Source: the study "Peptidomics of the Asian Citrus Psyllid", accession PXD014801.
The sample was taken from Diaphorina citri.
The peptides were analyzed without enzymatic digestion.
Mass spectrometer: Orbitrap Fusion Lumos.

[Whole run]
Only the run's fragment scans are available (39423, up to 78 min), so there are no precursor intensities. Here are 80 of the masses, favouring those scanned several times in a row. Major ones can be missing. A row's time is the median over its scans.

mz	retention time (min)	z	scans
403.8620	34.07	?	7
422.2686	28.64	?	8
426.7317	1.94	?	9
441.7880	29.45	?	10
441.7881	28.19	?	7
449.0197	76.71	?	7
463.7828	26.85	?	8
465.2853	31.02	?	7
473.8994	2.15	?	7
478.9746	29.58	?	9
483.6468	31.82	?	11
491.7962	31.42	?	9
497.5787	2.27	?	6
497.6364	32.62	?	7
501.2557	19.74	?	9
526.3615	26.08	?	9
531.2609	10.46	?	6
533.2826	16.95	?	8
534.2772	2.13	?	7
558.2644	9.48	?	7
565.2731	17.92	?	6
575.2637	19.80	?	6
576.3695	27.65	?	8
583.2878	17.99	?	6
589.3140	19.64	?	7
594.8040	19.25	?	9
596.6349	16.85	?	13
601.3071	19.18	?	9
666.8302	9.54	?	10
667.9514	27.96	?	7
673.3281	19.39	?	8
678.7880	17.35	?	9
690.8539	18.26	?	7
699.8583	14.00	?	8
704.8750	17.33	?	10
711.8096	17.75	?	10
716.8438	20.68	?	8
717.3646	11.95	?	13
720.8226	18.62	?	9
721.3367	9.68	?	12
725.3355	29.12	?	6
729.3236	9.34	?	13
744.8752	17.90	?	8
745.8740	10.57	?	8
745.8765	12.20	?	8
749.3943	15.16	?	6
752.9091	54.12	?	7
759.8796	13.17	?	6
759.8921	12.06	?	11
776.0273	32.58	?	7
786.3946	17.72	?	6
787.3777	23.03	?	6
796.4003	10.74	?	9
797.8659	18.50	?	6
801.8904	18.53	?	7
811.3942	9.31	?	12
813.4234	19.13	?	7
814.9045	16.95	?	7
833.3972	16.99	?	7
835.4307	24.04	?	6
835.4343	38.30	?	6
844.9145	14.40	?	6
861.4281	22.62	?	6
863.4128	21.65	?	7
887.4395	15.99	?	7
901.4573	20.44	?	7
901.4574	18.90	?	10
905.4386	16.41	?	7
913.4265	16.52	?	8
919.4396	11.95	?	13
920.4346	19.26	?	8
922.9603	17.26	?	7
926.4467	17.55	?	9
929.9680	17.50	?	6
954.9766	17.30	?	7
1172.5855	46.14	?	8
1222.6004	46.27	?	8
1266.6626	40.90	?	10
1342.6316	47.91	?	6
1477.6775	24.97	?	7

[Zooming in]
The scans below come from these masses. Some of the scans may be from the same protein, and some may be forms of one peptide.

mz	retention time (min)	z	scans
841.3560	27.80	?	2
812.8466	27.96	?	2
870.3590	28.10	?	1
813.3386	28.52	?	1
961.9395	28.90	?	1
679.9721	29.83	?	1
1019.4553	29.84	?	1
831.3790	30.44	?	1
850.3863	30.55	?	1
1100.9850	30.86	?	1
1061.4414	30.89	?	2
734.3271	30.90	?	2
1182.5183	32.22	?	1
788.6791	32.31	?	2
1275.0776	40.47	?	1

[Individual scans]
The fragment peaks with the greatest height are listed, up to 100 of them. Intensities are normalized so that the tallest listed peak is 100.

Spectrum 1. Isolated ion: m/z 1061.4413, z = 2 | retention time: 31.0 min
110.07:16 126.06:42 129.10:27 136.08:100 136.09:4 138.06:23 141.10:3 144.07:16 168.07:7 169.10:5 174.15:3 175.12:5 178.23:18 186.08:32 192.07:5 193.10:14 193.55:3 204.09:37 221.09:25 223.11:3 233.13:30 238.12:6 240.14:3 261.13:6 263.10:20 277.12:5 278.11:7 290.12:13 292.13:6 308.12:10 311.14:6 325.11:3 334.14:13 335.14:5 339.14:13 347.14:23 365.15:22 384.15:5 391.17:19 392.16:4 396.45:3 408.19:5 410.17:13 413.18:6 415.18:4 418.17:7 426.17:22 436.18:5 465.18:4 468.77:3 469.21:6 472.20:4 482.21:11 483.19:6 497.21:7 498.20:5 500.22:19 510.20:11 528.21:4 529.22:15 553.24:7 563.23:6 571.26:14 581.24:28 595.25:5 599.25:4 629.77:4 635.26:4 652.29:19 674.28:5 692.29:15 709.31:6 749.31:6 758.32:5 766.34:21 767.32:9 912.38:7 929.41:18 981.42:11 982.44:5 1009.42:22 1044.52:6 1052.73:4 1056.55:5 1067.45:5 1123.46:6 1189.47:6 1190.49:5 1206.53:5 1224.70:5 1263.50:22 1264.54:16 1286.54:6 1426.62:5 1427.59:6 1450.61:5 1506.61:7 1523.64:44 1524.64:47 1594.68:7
Possible peptides:
1. SGYGYAPYGGGYYGGHGGYYG-(amid) (prob. 99%)
Ions assigned: 110.07 [Imm-H]; 136.08 [Imm-Y]; 238.12 [y2]; 278.11 [int. GYG]; 290.12 [b3-18]; 292.13 [int. GYA]; 308.12 [b3]; 335.14 [int. YGGG]; 347.14 [b4-18]; 365.15 [b4]; 510.20 [b5-18]; 528.21 [b5]; 581.24 [b6-18]; 595.25 [int. PYGGGY]; 599.25 [b6]; 652.29 [y6]; 709.31 [y7]; 766.34 [y8]; 929.41 [y9]; 1263.50 [y13]; 1523.64 [y15]; 1524.64 [y15 13C]; 1594.68 [y16]

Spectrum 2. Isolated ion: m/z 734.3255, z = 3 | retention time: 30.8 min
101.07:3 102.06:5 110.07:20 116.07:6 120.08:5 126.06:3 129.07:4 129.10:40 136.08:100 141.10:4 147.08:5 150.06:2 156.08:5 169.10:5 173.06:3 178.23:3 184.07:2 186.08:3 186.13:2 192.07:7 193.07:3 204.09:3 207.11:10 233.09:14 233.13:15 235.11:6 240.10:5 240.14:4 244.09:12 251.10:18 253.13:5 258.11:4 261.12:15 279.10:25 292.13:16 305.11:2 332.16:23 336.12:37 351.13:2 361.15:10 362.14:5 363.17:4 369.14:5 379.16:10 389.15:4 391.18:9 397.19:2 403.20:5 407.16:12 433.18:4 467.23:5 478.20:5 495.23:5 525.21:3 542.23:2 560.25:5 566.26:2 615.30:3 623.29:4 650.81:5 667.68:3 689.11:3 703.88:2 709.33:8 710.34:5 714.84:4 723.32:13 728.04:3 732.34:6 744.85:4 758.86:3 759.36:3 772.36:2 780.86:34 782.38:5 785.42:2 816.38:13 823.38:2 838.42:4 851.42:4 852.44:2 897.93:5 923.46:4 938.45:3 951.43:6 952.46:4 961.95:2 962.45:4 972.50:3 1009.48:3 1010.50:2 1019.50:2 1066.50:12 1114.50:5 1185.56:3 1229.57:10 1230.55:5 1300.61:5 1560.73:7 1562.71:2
Possible peptides:
1. YDGAYAPYAYGASKYYGSHP (prob. 99%)
Ions assigned: 101.07 [int. GA-28]; 110.07 [Imm-H]; 116.07 [y1]; 129.07 [int. GA]; 136.08 [Imm-Y]; 141.10 [int. AP-28]; 169.10 [int. AP]; 173.06 [int. DG]; 207.11 [int. AY-28]; 233.13 [int. PY-28]; 235.11 [int. AY]; 244.09 [int. DGA]; 251.10 [a2]; 253.13 [y2]; 261.12 [int. PY]; 279.10 [b2]; 292.13 [int. GAY]; 332.16 [int. YAP]; 336.12 [b3]; 363.17 [int. GAYA]; 379.16 [a4]; 389.15 [b4-18]; 397.19 [y4]; 403.20 [int. AYAP]; 407.16 [b4]; 495.23 [int. YAPY]; 542.23 [y5-18]; 560.25 [y5]; 615.30 [y11(2+)]; 623.29 [int. PYAYGA]; 650.81 [y12(2+)]; 723.32 [y6]; 732.34 [y13(2+)]; 772.36 [y14-17(2+)]; 780.86 [y14(2+)]; 816.38 [y15(2+)]; 851.42 [y7]; 897.93 [y16(2+)]; 938.45 [y8]; 961.95 [y18(2+)]; 962.45 [y18(2+) 13C]; 1009.48 [y9]; 1066.50 [y10]; 1229.57 [y11]; 1300.61 [y12]; 1560.73 [y14]

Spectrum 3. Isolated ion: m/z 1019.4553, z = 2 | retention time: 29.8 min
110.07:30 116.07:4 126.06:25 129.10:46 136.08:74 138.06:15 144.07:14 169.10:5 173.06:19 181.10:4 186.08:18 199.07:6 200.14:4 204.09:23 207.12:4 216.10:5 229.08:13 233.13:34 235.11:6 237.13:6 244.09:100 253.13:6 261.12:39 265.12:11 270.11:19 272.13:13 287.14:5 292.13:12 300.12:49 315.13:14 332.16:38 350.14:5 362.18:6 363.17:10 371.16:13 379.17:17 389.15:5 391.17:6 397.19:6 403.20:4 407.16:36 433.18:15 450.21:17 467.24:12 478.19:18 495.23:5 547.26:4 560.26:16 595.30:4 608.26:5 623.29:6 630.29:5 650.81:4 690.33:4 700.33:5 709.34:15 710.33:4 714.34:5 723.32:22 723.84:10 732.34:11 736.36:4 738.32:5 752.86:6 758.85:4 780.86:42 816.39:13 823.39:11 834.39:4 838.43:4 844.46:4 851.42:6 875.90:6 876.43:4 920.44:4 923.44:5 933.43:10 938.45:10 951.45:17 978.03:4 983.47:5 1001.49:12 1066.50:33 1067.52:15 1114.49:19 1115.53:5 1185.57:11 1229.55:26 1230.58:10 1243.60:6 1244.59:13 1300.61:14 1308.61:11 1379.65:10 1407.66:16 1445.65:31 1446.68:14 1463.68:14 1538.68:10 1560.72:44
Relative to scan 2, the neutral mass is about 163.06 Da lighter. Shared peaks include that scan's y10, y11, y12, y12(2+), y13(2+), y14, y14(2+) and y15(2+). Shifted by that mass: scan 2's b3 to 173.06 (b2 here), b4 to 244.09 (b3 here).
Possible peptides:
1. DGAYAPYAYGASKYYGSHP (prob. 99%)
Ions assigned: 110.07 [Imm-H]; 116.07 [y1]; 136.08 [Imm-Y]; 169.10 [int. AP]; 173.06 [b2]; 216.10 [a3]; 233.13 [int. PY-28]; 244.09 [b3]; 253.13 [y2]; 261.12 [int. PY]; 292.13 [int. GAY]; 332.16 [int. YAP]; 379.17 [y4-18]; 389.15 [b4-18]; 397.19 [y4]; 403.20 [int. AYAP]; 407.16 [b4]; 478.19 [b5]; 560.26 [y5]; 623.29 [int. PYAYGA]; 650.81 [y12(2+)]; 723.32 [y6]; 723.84 [y13-17(2+)]; 732.34 [y13(2+)]; 738.32 [b7]; 780.86 [y14(2+)]; 816.39 [y15(2+)]; 834.39 [y7-17]; 851.42 [y7]; 920.44 [y8-18]; 933.43 [y17(2+)]; 938.45 [y8]; 1066.50 [y10]; 1229.55 [y11]; 1300.61 [y12]; 1445.65 [y13-18]; 1463.68 [y13]; 1560.72 [y14]

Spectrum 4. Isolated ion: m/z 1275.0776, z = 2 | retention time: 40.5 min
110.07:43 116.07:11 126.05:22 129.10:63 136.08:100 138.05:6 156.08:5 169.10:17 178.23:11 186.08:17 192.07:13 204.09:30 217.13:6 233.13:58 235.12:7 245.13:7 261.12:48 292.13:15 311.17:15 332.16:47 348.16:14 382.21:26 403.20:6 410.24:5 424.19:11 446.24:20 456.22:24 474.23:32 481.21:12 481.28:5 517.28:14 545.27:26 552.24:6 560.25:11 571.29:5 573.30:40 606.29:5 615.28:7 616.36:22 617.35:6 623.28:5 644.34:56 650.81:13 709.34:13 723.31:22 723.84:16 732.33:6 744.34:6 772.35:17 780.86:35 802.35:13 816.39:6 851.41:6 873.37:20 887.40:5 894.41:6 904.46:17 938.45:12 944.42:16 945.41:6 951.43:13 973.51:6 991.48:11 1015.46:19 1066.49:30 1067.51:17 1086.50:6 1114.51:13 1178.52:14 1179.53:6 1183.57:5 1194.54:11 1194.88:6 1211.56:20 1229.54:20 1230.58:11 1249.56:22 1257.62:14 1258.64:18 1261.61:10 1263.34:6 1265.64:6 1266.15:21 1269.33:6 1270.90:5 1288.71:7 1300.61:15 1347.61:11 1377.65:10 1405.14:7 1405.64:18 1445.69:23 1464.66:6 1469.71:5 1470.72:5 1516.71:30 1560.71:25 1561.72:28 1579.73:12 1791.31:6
Against scan 2, this peptide measures about 348.19 Da heavier. Recurring here: that scan's y11, y11(2+), y12, y12(2+), y13(2+), y14, y14(2+) and y15(2+).
Possible peptides:
1. GKYYDGAYAPYAYGASKYYGSHP (prob. 99%)
Ions assigned: 110.07 [Imm-H]; 116.07 [y1]; 136.08 [Imm-Y]; 169.10 [b2-17]; 292.13 [int. GAY]; 332.16 [b3-17]; 403.20 [int. AYAP]; 560.25 [y5]; 606.29 [y11-18(2+)]; 615.28 [y11(2+)]; 623.28 [int. PYAYGA]; 650.81 [y12(2+)]; 723.31 [y6]; 732.33 [y13(2+)]; 772.35 [y14-17(2+)]; 780.86 [y14(2+)]; 816.39 [y15(2+)]; 851.41 [y7]; 938.45 [y8]; 991.48 [y9-18]; 1066.49 [y10]; 1086.50 [b10]; 1211.56 [y11-18]; 1229.54 [y11]; 1249.56 [b11]; 1300.61 [y12]; 1560.71 [y14]; 1561.72 [y14 13C]

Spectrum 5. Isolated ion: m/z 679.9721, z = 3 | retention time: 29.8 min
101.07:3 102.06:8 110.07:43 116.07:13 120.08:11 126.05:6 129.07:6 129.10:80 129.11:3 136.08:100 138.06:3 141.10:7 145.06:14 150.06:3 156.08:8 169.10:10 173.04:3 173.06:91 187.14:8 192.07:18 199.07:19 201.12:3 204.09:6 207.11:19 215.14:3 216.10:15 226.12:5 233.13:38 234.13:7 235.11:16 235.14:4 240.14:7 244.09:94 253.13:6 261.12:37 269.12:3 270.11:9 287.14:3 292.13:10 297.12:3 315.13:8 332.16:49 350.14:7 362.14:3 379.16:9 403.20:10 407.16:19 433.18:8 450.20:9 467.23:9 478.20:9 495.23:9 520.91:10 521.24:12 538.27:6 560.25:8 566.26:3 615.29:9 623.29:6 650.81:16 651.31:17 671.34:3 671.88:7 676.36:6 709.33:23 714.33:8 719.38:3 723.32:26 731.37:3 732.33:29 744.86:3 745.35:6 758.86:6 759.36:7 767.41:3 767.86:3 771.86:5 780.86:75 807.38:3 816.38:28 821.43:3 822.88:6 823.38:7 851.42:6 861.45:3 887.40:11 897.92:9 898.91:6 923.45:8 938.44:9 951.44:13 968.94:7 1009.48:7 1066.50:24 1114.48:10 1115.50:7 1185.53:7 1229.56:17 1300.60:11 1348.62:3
The same neutral mass as scan 3, at another charge and at about the same time. The peaks in common include that scan's y8, y10, y11, y12, y12(2+), y13(2+), y14(2+) and y15(2+).
Possible peptides:
1. DGAYAPYAYGASKYYGSHP (prob. 99%)
Ions assigned: 101.07 [int. GA-28]; 110.07 [Imm-H]; 116.07 [y1]; 129.07 [int. GA]; 136.08 [Imm-Y]; 141.10 [int. AP-28]; 145.06 [a2]; 169.10 [int. AP]; 173.06 [b2]; 207.11 [int. AY-28]; 216.10 [a3]; 233.13 [int. PY-28]; 235.11 [int. AY]; 244.09 [b3]; 253.13 [y2]; 261.12 [int. PY]; 292.13 [int. GAY]; 332.16 [int. YAP]; 379.16 [a4]; 403.20 [int. AYAP]; 407.16 [b4]; 450.20 [a5]; 478.20 [b5]; 495.23 [int. YAPY]; 560.25 [y5]; 615.29 [y11(2+)]; 623.29 [int. PYAYGA]; 650.81 [y12(2+)]; 651.31 [y12(2+) 13C]; 732.33 [y13(2+)]; 771.86 [y14-18(2+)]; 780.86 [y14(2+)]; 807.38 [y15-18(2+)]; 816.38 [y15(2+)]; 897.92 [y16(2+)]; 938.44 [y8]; 1009.48 [y9]; 1066.50 [y10]; 1229.56 [y11]; 1300.60 [y12]

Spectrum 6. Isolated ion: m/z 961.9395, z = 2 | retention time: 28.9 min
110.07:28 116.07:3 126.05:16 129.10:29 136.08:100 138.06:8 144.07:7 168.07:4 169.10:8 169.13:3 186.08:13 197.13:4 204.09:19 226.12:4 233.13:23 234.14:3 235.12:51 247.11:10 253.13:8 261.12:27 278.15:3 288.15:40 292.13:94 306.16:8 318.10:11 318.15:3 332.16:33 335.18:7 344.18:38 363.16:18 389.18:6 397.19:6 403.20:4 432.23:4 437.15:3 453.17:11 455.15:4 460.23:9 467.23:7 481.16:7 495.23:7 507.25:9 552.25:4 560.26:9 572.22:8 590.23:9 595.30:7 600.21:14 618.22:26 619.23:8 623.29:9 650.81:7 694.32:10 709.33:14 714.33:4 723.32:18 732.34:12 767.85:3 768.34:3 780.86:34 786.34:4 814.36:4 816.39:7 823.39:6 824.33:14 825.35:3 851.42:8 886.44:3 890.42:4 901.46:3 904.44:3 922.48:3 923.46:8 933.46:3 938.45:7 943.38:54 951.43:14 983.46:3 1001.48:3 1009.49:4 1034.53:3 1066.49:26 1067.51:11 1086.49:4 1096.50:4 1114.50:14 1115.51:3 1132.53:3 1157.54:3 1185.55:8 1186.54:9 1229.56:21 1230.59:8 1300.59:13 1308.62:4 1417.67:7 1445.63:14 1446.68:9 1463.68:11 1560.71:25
Compared with scan 5, this peptide measures about 115.03 Da lighter. Recurring here: that scan's y9, y10, y11, y12, y12(2+), y13(2+), y14(2+) and y15(2+). Shifted by that mass: that scan's b4 to 292.13 (b3 here), b5 to 363.16 (b4 here).
Possible peptides:
1. GAYAPYAYGASKYYGSHP (prob. 99%)
Ions assigned: 110.07 [Imm-H]; 116.07 [y1]; 136.08 [Imm-Y]; 253.13 [y2]; 292.13 [b3]; 335.18 [a4]; 363.16 [b4]; 397.19 [y4]; 403.20 [int. AYAP]; 432.23 [a5]; 460.23 [b5]; 495.23 [int. YAPY]; 552.25 [int. PYAYG]; 560.26 [y5]; 595.30 [a6]; 623.29 [b6]; 650.81 [y12(2+)]; 694.32 [b7]; 723.32 [y6]; 732.34 [y13(2+)]; 780.86 [y14(2+)]; 816.39 [y15(2+)]; 851.42 [y7]; 933.46 [y17(2+)]; 938.45 [y8]; 1009.49 [y9]; 1066.49 [y10]; 1229.56 [y11]; 1300.59 [y12]; 1445.63 [y13-18]; 1463.68 [y13]; 1560.71 [y14]

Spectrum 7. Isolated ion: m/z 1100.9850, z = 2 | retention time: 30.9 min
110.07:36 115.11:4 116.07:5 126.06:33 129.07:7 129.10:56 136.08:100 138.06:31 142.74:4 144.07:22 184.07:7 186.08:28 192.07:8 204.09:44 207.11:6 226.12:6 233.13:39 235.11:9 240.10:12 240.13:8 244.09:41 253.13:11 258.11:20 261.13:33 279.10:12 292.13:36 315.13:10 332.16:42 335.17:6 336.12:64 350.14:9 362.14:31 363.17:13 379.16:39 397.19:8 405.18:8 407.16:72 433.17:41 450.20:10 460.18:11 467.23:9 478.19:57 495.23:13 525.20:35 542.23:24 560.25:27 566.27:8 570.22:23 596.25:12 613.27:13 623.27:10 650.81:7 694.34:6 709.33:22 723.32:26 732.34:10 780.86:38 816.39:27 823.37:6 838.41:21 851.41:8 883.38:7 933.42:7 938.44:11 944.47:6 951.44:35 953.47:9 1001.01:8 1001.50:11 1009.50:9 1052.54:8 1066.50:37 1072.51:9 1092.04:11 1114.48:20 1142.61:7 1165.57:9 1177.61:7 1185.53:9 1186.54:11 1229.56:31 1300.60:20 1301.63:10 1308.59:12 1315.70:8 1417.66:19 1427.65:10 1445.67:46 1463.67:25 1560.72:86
The same neutral mass as scan 2, at another charge and at about the same time. Recurring here: scan 2's y10, y11, y12, y12(2+), y13(2+), y14, y14(2+) and y15(2+).
Possible peptides:
1. YDGAYAPYAYGASKYYGSHP (prob. 99%)
Ions assigned: 110.07 [Imm-H]; 116.07 [y1]; 129.07 [int. GA]; 136.08 [Imm-Y]; 207.11 [int. AY-28]; 233.13 [int. PY-28]; 235.11 [int. AY]; 244.09 [int. DGA]; 253.13 [y2]; 261.13 [int. PY]; 279.10 [b2]; 292.13 [int. GAY]; 332.16 [int. YAP]; 336.12 [b3]; 363.17 [int. GAYA]; 397.19 [y4]; 407.16 [b4]; 495.23 [int. YAPY]; 542.23 [y5-18]; 560.25 [y5]; 570.22 [b5]; 650.81 [y12(2+)]; 723.32 [y6]; 732.34 [y13(2+)]; 780.86 [y14(2+)]; 816.39 [y15(2+)]; 851.41 [y7]; 938.44 [y8]; 1066.50 [y10]; 1229.56 [y11]; 1300.60 [y12]; 1445.67 [y13-18]; 1463.67 [y13]; 1560.72 [y14]

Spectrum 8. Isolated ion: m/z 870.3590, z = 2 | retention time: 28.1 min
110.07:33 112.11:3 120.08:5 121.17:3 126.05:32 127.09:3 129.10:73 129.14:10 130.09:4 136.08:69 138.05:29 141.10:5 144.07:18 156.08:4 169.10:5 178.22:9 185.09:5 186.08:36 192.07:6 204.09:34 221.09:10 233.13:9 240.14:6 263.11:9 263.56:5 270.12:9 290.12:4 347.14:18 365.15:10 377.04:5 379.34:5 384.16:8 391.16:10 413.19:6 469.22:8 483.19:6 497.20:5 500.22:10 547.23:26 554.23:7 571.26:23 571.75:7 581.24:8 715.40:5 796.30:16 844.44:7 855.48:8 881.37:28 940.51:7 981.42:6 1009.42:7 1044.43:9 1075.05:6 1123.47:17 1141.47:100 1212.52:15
Against scan 1, the neutral mass is about 382.16 Da lighter. Recurring here: that scan's b4. Moved by the same mass: that scan's y6 to 270.12 (y3 here), y9 to 547.23 (y6 here), y15 to 1141.47 (y12 here), y16 to 1212.52 (y13 here).
Possible peptides:
1. SGYGYAPYGGGYYGGHGG (prob. 90%)
Ions assigned: 110.07 [Imm-H]; 136.08 [Imm-Y]; 141.10 [int. AP-28]; 169.10 [int. AP]; 221.09 [int. GY]; 270.12 [y3]; 290.12 [b3-18]; 347.14 [b4-18]; 365.15 [b4]; 384.16 [y5]; 547.23 [y6]; 581.24 [b6-18]; 881.37 [y10]; 1044.43 [y11]; 1141.47 [y12]; 1212.52 [y13]

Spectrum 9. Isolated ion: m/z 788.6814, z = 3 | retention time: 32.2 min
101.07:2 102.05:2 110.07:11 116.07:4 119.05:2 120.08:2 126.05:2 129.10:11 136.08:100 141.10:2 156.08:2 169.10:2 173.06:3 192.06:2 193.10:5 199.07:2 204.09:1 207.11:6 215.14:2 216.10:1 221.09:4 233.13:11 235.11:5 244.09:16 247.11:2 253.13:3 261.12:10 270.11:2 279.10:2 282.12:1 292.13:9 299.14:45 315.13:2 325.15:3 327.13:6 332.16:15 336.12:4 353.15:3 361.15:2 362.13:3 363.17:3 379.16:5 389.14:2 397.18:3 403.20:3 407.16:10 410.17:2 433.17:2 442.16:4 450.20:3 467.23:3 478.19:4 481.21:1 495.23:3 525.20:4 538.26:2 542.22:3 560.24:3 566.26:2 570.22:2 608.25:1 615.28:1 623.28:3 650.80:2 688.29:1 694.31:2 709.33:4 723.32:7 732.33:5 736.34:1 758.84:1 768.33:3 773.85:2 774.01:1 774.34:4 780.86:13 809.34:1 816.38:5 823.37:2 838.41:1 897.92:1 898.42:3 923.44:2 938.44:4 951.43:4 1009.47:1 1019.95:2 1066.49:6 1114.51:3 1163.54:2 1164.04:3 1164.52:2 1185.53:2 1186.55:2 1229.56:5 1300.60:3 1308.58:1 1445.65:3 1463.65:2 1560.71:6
Relative to scan 7, the neutral mass is about 163.07 Da heavier. Recurring here: that scan's y11, y12, y12(2+), y13, y13(2+), y14, y14(2+) and y15(2+). Moved by the same mass: scan 7's b2 to 442.16 (b3 here), b4 to 570.22 (b5 here).
Possible peptides:
1. YYDGAYAPYAYGASKYYGSHP (prob. 99%)
Ions assigned: 110.07 [Imm-H]; 116.07 [y1]; 136.08 [Imm-Y]; 141.10 [int. AP-28]; 169.10 [int. AP]; 173.06 [int. DG]; 193.10 [int. YG-28]; 207.11 [int. AY-28]; 216.10 [int. GAS]; 221.09 [int. YG]; 233.13 [int. PY-28]; 235.11 [int. AY]; 244.09 [int. DGA]; 253.13 [y2]; 261.12 [int. PY]; 279.10 [int. YD]; 282.12 [int. GSH]; 292.13 [int. GAY]; 299.14 [a2]; 327.13 [b2]; 332.16 [int. YAP]; 336.12 [int. YDG]; 353.15 [y6-18(2+)]; 363.17 [int. GAYA]; 379.16 [int. YGAS]; 397.18 [y4]; 403.20 [int. AYAP]; 407.16 [int. YDGA]; 442.16 [b3]; 495.23 [int. YAPY]; 542.22 [a5]; 560.24 [y5]; 570.22 [b5]; 615.28 [y11(2+)]; 623.28 [int. PYAYGA]; 650.80 [y12(2+)]; 723.32 [y6]; 732.33 [y13(2+)]; 780.86 [y14(2+)]; 816.38 [y15(2+)]; 938.44 [y8]; 1009.47 [y9]; 1066.49 [y10]; 1229.56 [y11]; 1300.60 [y12]; 1445.65 [y13-18]; 1463.65 [y13]; 1560.71 [y14]

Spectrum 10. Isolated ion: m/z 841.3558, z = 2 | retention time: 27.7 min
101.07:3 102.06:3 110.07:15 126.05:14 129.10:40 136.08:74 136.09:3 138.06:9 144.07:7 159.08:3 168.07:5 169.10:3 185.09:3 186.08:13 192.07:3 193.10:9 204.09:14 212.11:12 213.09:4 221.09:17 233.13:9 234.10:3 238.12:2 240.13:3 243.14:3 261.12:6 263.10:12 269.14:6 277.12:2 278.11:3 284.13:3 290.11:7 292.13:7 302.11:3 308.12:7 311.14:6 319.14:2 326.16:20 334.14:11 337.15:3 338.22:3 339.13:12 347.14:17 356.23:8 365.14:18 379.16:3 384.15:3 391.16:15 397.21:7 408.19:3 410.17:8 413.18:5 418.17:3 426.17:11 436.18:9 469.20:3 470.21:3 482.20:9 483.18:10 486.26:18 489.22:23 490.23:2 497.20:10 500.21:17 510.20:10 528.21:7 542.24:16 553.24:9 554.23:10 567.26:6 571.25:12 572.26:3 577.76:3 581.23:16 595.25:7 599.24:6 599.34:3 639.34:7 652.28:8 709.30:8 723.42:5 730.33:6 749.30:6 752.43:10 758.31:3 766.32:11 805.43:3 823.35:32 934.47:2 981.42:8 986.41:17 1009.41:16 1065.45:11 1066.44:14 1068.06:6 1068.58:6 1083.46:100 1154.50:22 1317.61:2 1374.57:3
Against scan 1, the neutral mass is about 440.17 Da lighter. Shared peaks include scan 1's b3, b4, b5 and b6. Moved by the same mass: that scan's y6 to 212.11 (y2 here), y7 to 269.14 (y3 here), y13 to 823.35 (y9 here), y15 to 1083.46 (y11 here), y16 to 1154.50 (y12 here).
Possible peptides:
1. SGYGYAPYGGGYYGGHG-(amid) (prob. 99%)
Ions assigned: 110.07 [Imm-H]; 136.08 [Imm-Y]; 169.10 [int. AP]; 193.10 [int. GY-28]; 212.11 [y2]; 221.09 [int. GY]; 233.13 [int. PY-28]; 261.12 [int. PY]; 269.14 [y3]; 278.11 [int. GYG]; 290.11 [b3-18]; 292.13 [int. GYA]; 308.12 [b3]; 326.16 [y4]; 337.15 [a4]; 347.14 [b4-18]; 365.14 [b4]; 384.15 [int. YGY]; 489.22 [y5]; 500.21 [a5]; 510.20 [b5-18]; 528.21 [b5]; 542.24 [y11(2+)]; 571.25 [a6]; 577.76 [y12(2+)]; 581.23 [b6-18]; 595.25 [int. PYGGGY]; 599.24 [b6]; 652.28 [y6]; 709.30 [y7]; 766.32 [y8]; 823.35 [y9]; 986.41 [y10]; 1083.46 [y11]; 1154.50 [y12]; 1374.57 [y14]

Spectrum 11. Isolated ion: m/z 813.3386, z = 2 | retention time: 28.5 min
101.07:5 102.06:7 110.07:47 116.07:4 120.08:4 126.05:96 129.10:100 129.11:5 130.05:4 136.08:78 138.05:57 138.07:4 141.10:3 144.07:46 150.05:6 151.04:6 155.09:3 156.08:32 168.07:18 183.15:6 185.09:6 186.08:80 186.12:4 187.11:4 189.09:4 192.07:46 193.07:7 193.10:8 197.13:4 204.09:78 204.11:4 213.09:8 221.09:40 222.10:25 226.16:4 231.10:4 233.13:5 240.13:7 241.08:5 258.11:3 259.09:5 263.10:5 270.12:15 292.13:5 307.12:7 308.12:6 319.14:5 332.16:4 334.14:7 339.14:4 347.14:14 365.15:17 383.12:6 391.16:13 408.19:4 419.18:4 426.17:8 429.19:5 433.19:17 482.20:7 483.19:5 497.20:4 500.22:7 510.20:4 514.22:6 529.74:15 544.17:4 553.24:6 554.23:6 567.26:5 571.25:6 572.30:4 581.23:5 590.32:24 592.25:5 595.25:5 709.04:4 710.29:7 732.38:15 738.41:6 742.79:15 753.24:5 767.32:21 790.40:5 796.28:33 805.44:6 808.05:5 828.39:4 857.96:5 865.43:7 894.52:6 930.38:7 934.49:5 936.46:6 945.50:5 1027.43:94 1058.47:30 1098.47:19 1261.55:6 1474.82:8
Compared with scan 8, the neutral mass is about 114.04 Da lighter. The peaks in common include scan 8's b4. Moved by the same mass: that scan's y3 to 156.08 (y1 here), y5 to 270.12 (y3 here), y6 to 433.19 (y4 here), y10 to 767.32 (y8 here), y11 to 930.38 (y9 here).
Possible peptides:
1. SGYGYAPYGGGYYGGH (prob. 99%)
Ions assigned: 110.07 [Imm-H]; 136.08 [Imm-Y]; 138.07 [y1-18]; 156.08 [y1]; 270.12 [y3]; 292.13 [int. GYA]; 308.12 [b3]; 332.16 [int. YAP]; 347.14 [b4-18]; 365.15 [b4]; 433.19 [y4]; 510.20 [b5-18]; 514.22 [y10(2+)]; 581.23 [b6-18]; 595.25 [int. PYGGGY]; 710.29 [y7]; 767.32 [y8]; 930.38 [y9]; 1027.43 [y10]; 1098.47 [y11]; 1261.55 [y12]

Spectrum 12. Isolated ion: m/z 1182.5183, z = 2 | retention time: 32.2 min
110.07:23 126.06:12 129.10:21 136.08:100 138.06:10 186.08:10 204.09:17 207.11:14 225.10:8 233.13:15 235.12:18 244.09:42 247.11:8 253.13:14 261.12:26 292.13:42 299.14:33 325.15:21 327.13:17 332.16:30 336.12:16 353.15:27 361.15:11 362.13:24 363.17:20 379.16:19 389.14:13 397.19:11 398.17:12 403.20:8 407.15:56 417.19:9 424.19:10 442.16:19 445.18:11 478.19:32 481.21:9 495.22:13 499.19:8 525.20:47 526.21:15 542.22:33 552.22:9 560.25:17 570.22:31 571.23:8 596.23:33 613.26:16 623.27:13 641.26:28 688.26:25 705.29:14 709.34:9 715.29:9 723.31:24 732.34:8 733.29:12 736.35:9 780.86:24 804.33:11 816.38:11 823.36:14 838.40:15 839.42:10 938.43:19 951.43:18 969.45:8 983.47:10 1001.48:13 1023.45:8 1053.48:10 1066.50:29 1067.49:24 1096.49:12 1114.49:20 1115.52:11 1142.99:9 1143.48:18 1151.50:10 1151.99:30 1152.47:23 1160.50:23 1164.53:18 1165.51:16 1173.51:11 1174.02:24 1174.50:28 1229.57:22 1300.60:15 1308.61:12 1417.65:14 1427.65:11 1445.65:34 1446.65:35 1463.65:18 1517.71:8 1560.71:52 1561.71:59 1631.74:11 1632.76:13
Same neutral mass as scan 9, in a different charge state and at about the same time. The peaks in common include that scan's y10, y11, y12, y13, y13(2+), y14, y14(2+) and y15(2+).
Possible peptides:
1. YYDGAYAPYAYGASKYYGSHP (prob. 99%)
Ions assigned: 110.07 [Imm-H]; 136.08 [Imm-Y]; 235.12 [y2-18]; 244.09 [int. DGA]; 253.13 [y2]; 292.13 [int. GAY]; 299.14 [a2]; 327.13 [b2]; 332.16 [int. YAP]; 336.12 [int. YDG]; 363.17 [int. GAYA]; 379.16 [int. YGAS]; 397.19 [y4]; 398.17 [int. YAY]; 403.20 [int. AYAP]; 407.15 [int. YDGA]; 442.16 [b3]; 445.18 [int. YGSH]; 495.22 [int. YAPY]; 499.19 [b4]; 542.22 [a5]; 560.25 [y5]; 570.22 [b5]; 705.29 [y6-18]; 723.31 [y6]; 732.34 [y13(2+)]; 733.29 [b6]; 780.86 [y14(2+)]; 804.33 [b7]; 816.38 [y15(2+)]; 938.43 [y8]; 1066.50 [y10]; 1173.51 [parent-18(2+)]; 1174.02 [parent-17(2+)]; 1229.57 [y11]; 1300.60 [y12]; 1445.65 [y13-18]; 1446.65 [y13-17]; 1463.65 [y13]; 1560.71 [y14]; 1561.71 [y14 13C]; 1631.74 [y15]

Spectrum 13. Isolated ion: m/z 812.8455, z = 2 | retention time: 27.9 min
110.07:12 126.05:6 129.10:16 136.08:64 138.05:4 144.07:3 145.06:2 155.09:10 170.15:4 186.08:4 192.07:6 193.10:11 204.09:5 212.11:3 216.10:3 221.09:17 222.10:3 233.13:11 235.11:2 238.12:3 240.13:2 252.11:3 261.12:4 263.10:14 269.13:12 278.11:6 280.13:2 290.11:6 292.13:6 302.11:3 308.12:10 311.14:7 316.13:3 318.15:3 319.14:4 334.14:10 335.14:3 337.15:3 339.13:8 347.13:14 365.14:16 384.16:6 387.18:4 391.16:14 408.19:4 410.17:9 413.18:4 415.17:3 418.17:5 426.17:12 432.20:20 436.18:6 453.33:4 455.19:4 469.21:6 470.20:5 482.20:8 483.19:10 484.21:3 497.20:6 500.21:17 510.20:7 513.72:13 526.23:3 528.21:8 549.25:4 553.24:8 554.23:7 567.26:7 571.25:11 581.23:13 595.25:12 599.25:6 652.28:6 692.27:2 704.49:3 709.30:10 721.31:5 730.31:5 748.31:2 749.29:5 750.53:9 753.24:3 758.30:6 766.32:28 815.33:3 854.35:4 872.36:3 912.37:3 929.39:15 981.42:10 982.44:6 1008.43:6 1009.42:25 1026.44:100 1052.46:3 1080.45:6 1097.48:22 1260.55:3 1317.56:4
Compared with scan 11, the neutral mass is about 0.99 Da lighter. Recurring here: scan 11's b3 and b4. Shifted by that mass: scan 11's y1 to 155.09, y3 to 269.13, y4 to 432.20, y7 to 709.30, y8 to 766.32.
Possible peptides:
1. SGYGYAPYGGGYYGGH-(amid) (prob. 99%)
Ions assigned: 110.07 [Imm-H]; 136.08 [Imm-Y]; 145.06 [b2]; 155.09 [y1]; 193.10 [int. GY-28]; 212.11 [y2]; 221.09 [int. GY]; 233.13 [int. PY-28]; 235.11 [int. YA]; 261.12 [int. PY]; 269.13 [y3]; 278.11 [int. GYG]; 280.13 [a3]; 290.11 [b3-18]; 292.13 [int. GYA]; 308.12 [b3]; 318.15 [int. PYG]; 335.14 [int. YGGG]; 337.15 [a4]; 347.13 [b4-18]; 365.14 [b4]; 384.16 [int. YGY]; 432.20 [y4]; 455.19 [int. YGYA]; 500.21 [a5]; 510.20 [b5-18]; 513.72 [y10(2+)]; 528.21 [b5]; 549.25 [y11(2+)]; 571.25 [a6]; 581.23 [b6-18]; 595.25 [y5]; 599.25 [b6]; 652.28 [y6]; 709.30 [y7]; 766.32 [y8]; 929.39 [y9]; 1026.44 [y10]; 1097.48 [y11]; 1317.56 [y13]

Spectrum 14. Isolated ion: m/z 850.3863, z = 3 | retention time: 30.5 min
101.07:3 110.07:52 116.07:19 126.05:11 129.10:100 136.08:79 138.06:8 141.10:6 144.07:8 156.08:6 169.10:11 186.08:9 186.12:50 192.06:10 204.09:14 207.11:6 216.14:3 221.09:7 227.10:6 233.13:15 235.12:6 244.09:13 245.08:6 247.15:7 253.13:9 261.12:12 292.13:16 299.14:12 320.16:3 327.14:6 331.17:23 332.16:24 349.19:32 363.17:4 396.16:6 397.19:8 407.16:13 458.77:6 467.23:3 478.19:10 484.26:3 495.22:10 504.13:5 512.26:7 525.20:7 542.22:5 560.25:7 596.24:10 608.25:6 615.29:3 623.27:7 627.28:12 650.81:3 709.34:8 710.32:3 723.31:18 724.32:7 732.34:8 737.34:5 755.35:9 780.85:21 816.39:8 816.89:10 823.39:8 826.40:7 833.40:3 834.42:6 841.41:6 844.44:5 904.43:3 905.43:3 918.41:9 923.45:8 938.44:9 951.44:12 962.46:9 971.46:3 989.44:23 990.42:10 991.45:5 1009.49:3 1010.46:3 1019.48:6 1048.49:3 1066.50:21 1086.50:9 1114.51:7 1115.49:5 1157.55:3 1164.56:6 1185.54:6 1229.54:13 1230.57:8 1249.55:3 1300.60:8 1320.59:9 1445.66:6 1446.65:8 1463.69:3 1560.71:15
Same neutral mass as scan 4, at another charge, but 10 min earlier. The peaks in common include that scan's y11, y11(2+), y12, y12(2+), y13(2+), y14, y14(2+) and y15(2+).
Possible peptides:
1. GKYYDGAYAPYAYGASKYYGSHP (prob. 99%)
Ions assigned: 110.07 [Imm-H]; 116.07 [y1]; 136.08 [Imm-Y]; 169.10 [b2-17]; 186.12 [b2]; 216.14 [int. SK]; 221.09 [int. YG]; 233.13 [int. PY-28]; 235.12 [y2-18]; 244.09 [int. DGA]; 253.13 [y2]; 261.12 [int. PY]; 292.13 [int. GAY]; 299.14 [int. YY-28]; 327.14 [int. YY]; 331.17 [b3-18]; 332.16 [b3-17]; 349.19 [b3]; 363.17 [int. GAYA]; 397.19 [y4]; 407.16 [int. YDGA]; 484.26 [a4]; 495.22 [b9(2+)]; 512.26 [b4]; 560.25 [y5]; 615.29 [y11(2+)]; 627.28 [b5]; 650.81 [y12(2+)]; 723.31 [y6]; 732.34 [y13(2+)]; 737.34 [b7-18]; 755.35 [b7]; 780.85 [y14(2+)]; 816.39 [y15(2+)]; 816.89 [y15(2+) 13C]; 833.40 [y7-18]; 918.41 [b8]; 938.44 [y8]; 989.44 [b9]; 991.45 [y9-18]; 1009.49 [y9]; 1010.46 [y19-18(2+)]; 1048.49 [y10-18]; 1066.50 [y10]; 1086.50 [b10]; 1229.54 [y11]; 1249.55 [b11]; 1300.60 [y12]; 1320.59 [b12]; 1445.66 [y13-18]; 1446.65 [y13-17]; 1560.71 [y14]

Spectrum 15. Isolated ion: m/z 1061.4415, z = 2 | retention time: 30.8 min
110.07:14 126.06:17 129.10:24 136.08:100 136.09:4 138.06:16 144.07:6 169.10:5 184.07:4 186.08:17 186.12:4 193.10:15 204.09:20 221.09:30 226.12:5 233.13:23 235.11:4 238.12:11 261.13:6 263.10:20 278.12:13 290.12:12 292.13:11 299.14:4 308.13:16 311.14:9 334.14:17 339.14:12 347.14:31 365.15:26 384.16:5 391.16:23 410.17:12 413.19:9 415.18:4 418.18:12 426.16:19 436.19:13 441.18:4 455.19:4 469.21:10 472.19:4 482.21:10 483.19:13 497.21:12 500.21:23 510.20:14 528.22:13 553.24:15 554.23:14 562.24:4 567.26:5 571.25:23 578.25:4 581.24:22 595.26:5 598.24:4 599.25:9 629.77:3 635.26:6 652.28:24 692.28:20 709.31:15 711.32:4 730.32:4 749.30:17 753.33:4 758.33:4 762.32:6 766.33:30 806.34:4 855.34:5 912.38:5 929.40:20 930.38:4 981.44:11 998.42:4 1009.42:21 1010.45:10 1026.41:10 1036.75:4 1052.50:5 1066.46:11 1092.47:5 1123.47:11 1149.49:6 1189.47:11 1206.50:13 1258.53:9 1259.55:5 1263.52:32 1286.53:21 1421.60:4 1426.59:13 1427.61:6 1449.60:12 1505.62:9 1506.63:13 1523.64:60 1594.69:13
The same precursor as scan 1 and at about the same time. The peaks in common include that scan's y2, y6, y7, y8, y9, y13, y15 and y16.
Possible peptides:
1. SGYGYAPYGGGYYGGHGGYYG-(amid) (prob. 99%)
Ions assigned: 110.07 [Imm-H]; 136.08 [Imm-Y]; 238.12 [y2]; 278.12 [int. GYG]; 290.12 [b3-18]; 292.13 [int. GYA]; 308.13 [b3]; 347.14 [b4-18]; 365.15 [b4]; 384.16 [int. YGY]; 415.18 [int. YGGH]; 455.19 [int. YGYA]; 500.21 [a5]; 510.20 [b5-18]; 528.22 [b5]; 571.25 [a6]; 581.24 [b6-18]; 595.26 [int. PYGGGY]; 599.25 [b6]; 652.28 [y6]; 709.31 [y7]; 762.32 [y15(2+)]; 766.33 [y8]; 929.40 [y9]; 1092.47 [y10]; 1149.49 [y11]; 1206.50 [y12]; 1263.52 [y13]; 1426.59 [y14]; 1523.64 [y15]; 1594.69 [y16]

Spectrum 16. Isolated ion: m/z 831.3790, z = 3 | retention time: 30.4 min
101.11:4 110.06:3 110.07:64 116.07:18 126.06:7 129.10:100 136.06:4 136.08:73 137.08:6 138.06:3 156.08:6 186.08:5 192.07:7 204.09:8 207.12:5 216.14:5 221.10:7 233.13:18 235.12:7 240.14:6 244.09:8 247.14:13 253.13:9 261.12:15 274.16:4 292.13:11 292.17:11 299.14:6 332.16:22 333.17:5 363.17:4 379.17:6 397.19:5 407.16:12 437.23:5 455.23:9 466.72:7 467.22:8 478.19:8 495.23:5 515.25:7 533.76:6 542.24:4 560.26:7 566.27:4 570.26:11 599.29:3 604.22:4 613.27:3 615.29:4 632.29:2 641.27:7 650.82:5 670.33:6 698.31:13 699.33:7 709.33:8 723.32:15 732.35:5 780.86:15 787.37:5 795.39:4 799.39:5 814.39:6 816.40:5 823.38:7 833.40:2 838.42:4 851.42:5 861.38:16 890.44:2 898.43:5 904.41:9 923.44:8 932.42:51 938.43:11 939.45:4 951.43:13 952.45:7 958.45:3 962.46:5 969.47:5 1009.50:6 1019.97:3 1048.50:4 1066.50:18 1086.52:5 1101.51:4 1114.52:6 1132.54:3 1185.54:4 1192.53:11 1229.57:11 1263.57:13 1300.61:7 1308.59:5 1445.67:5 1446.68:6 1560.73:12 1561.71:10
Relative to scan 14, the neutral mass is about 57.02 Da lighter. Recurring here: scan 14's y11, y11(2+), y12, y12(2+), y13(2+), y14, y14(2+) and y15(2+). Moved by the same mass: that scan's b3 to 292.17 (b2 here), b4 to 455.23 (b3 here), b5 to 570.26 (b4 here), b7 to 698.31 (b6 here), b8 to 861.38 (b7 here).
Possible peptides:
1. KYYDGAYAPYAYGASKYYGSHP (prob. 99%)
Ions assigned: 101.11 [a1]; 110.07 [Imm-H]; 116.07 [y1]; 136.08 [Imm-Y]; 137.08 [Imm-Y 13C]; 216.14 [int. SK]; 221.10 [int. YG]; 233.13 [int. PY-28]; 235.12 [y2-18]; 244.09 [int. DGA]; 253.13 [y2]; 261.12 [int. PY]; 274.16 [b2-18]; 292.13 [int. GAY]; 292.17 [b2]; 332.16 [int. YAP]; 363.17 [int. GAYA]; 379.17 [y4-18]; 397.19 [y4]; 437.23 [b3-18]; 455.23 [b3]; 466.72 [b8(2+)]; 467.22 [b8(2+) 13C]; 515.25 [b9(2+)]; 533.76 [y10(2+)]; 542.24 [y5-18]; 560.26 [y5]; 570.26 [b4]; 615.29 [y11(2+)]; 632.29 [b11(2+)]; 650.82 [y12(2+)]; 698.31 [b6]; 723.32 [y6]; 732.35 [y13(2+)]; 780.86 [y14(2+)]; 816.40 [y15(2+)]; 833.40 [y7-18]; 851.42 [y7]; 861.38 [b7]; 932.42 [b8]; 938.43 [y8]; 958.45 [b17-17(2+)]; 1009.50 [y9]; 1048.50 [y10-18]; 1066.50 [y10]; 1192.53 [b10]; 1229.57 [y11]; 1263.57 [b11]; 1300.61 [y12]; 1445.67 [y13-18]; 1446.68 [y13-18 13C]; 1560.73 [y14]

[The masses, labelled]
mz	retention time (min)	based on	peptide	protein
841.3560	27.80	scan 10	SGYGYAPYGGGYYGGHG-(amid)	Cuticle protein 12.5-like isoform X1 (A0A1S3D9B9)
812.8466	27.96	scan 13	SGYGYAPYGGGYYGGH-(amid)	Cuticle protein 12.5-like isoform X1 (A0A1S3D9B9)
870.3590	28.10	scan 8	SGYGYAPYGGGYYGGHGG	Cuticle protein 12.5-like isoform X1 (A0A1S3D9B9)
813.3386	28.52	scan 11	SGYGYAPYGGGYYGGH	Cuticle protein 12.5-like isoform X1 (A0A1S3D9B9)
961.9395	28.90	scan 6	GAYAPYAYGASKYYGSHP	Cuticle protein 12.5-like isoform X1 (A0A1S3D9B9)
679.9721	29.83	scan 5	DGAYAPYAYGASKYYGSHP	Cuticle protein 12.5-like isoform X1 (A0A1S3D9B9)
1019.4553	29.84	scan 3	DGAYAPYAYGASKYYGSHP	Cuticle protein 12.5-like isoform X1 (A0A1S3D9B9)
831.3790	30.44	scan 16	KYYDGAYAPYAYGASKYYGSHP	Cuticle protein 12.5-like isoform X1 (A0A1S3D9B9)
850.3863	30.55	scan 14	GKYYDGAYAPYAYGASKYYGSHP	Cuticle protein 12.5-like isoform X1 (A0A1S3D9B9)
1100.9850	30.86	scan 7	YDGAYAPYAYGASKYYGSHP	Cuticle protein 12.5-like isoform X1 (A0A1S3D9B9)
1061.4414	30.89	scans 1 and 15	SGYGYAPYGGGYYGGHGGYYG-(amid)	Cuticle protein 12.5-like isoform X1 (A0A1S3D9B9)
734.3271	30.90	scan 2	YDGAYAPYAYGASKYYGSHP	Cuticle protein 12.5-like isoform X1 (A0A1S3D9B9)
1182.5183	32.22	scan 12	YYDGAYAPYAYGASKYYGSHP	Cuticle protein 12.5-like isoform X1 (A0A1S3D9B9)
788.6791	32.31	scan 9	YYDGAYAPYAYGASKYYGSHP	Cuticle protein 12.5-like isoform X1 (A0A1S3D9B9)
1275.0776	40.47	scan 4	GKYYDGAYAPYAYGASKYYGSHP	Cuticle protein 12.5-like isoform X1 (A0A1S3D9B9)

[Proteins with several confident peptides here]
- Scans 1, 2, 3, 4, 5, 6, 7, 8, 9, 10, 11, 12, 13, 14, 15 and 16: 10 peptides of Cuticle protein 12.5-like isoform X1 (LOC103514025, A0A1S3D9B9). These scans cover residues 19-39 and 175-197 of its 197 residues.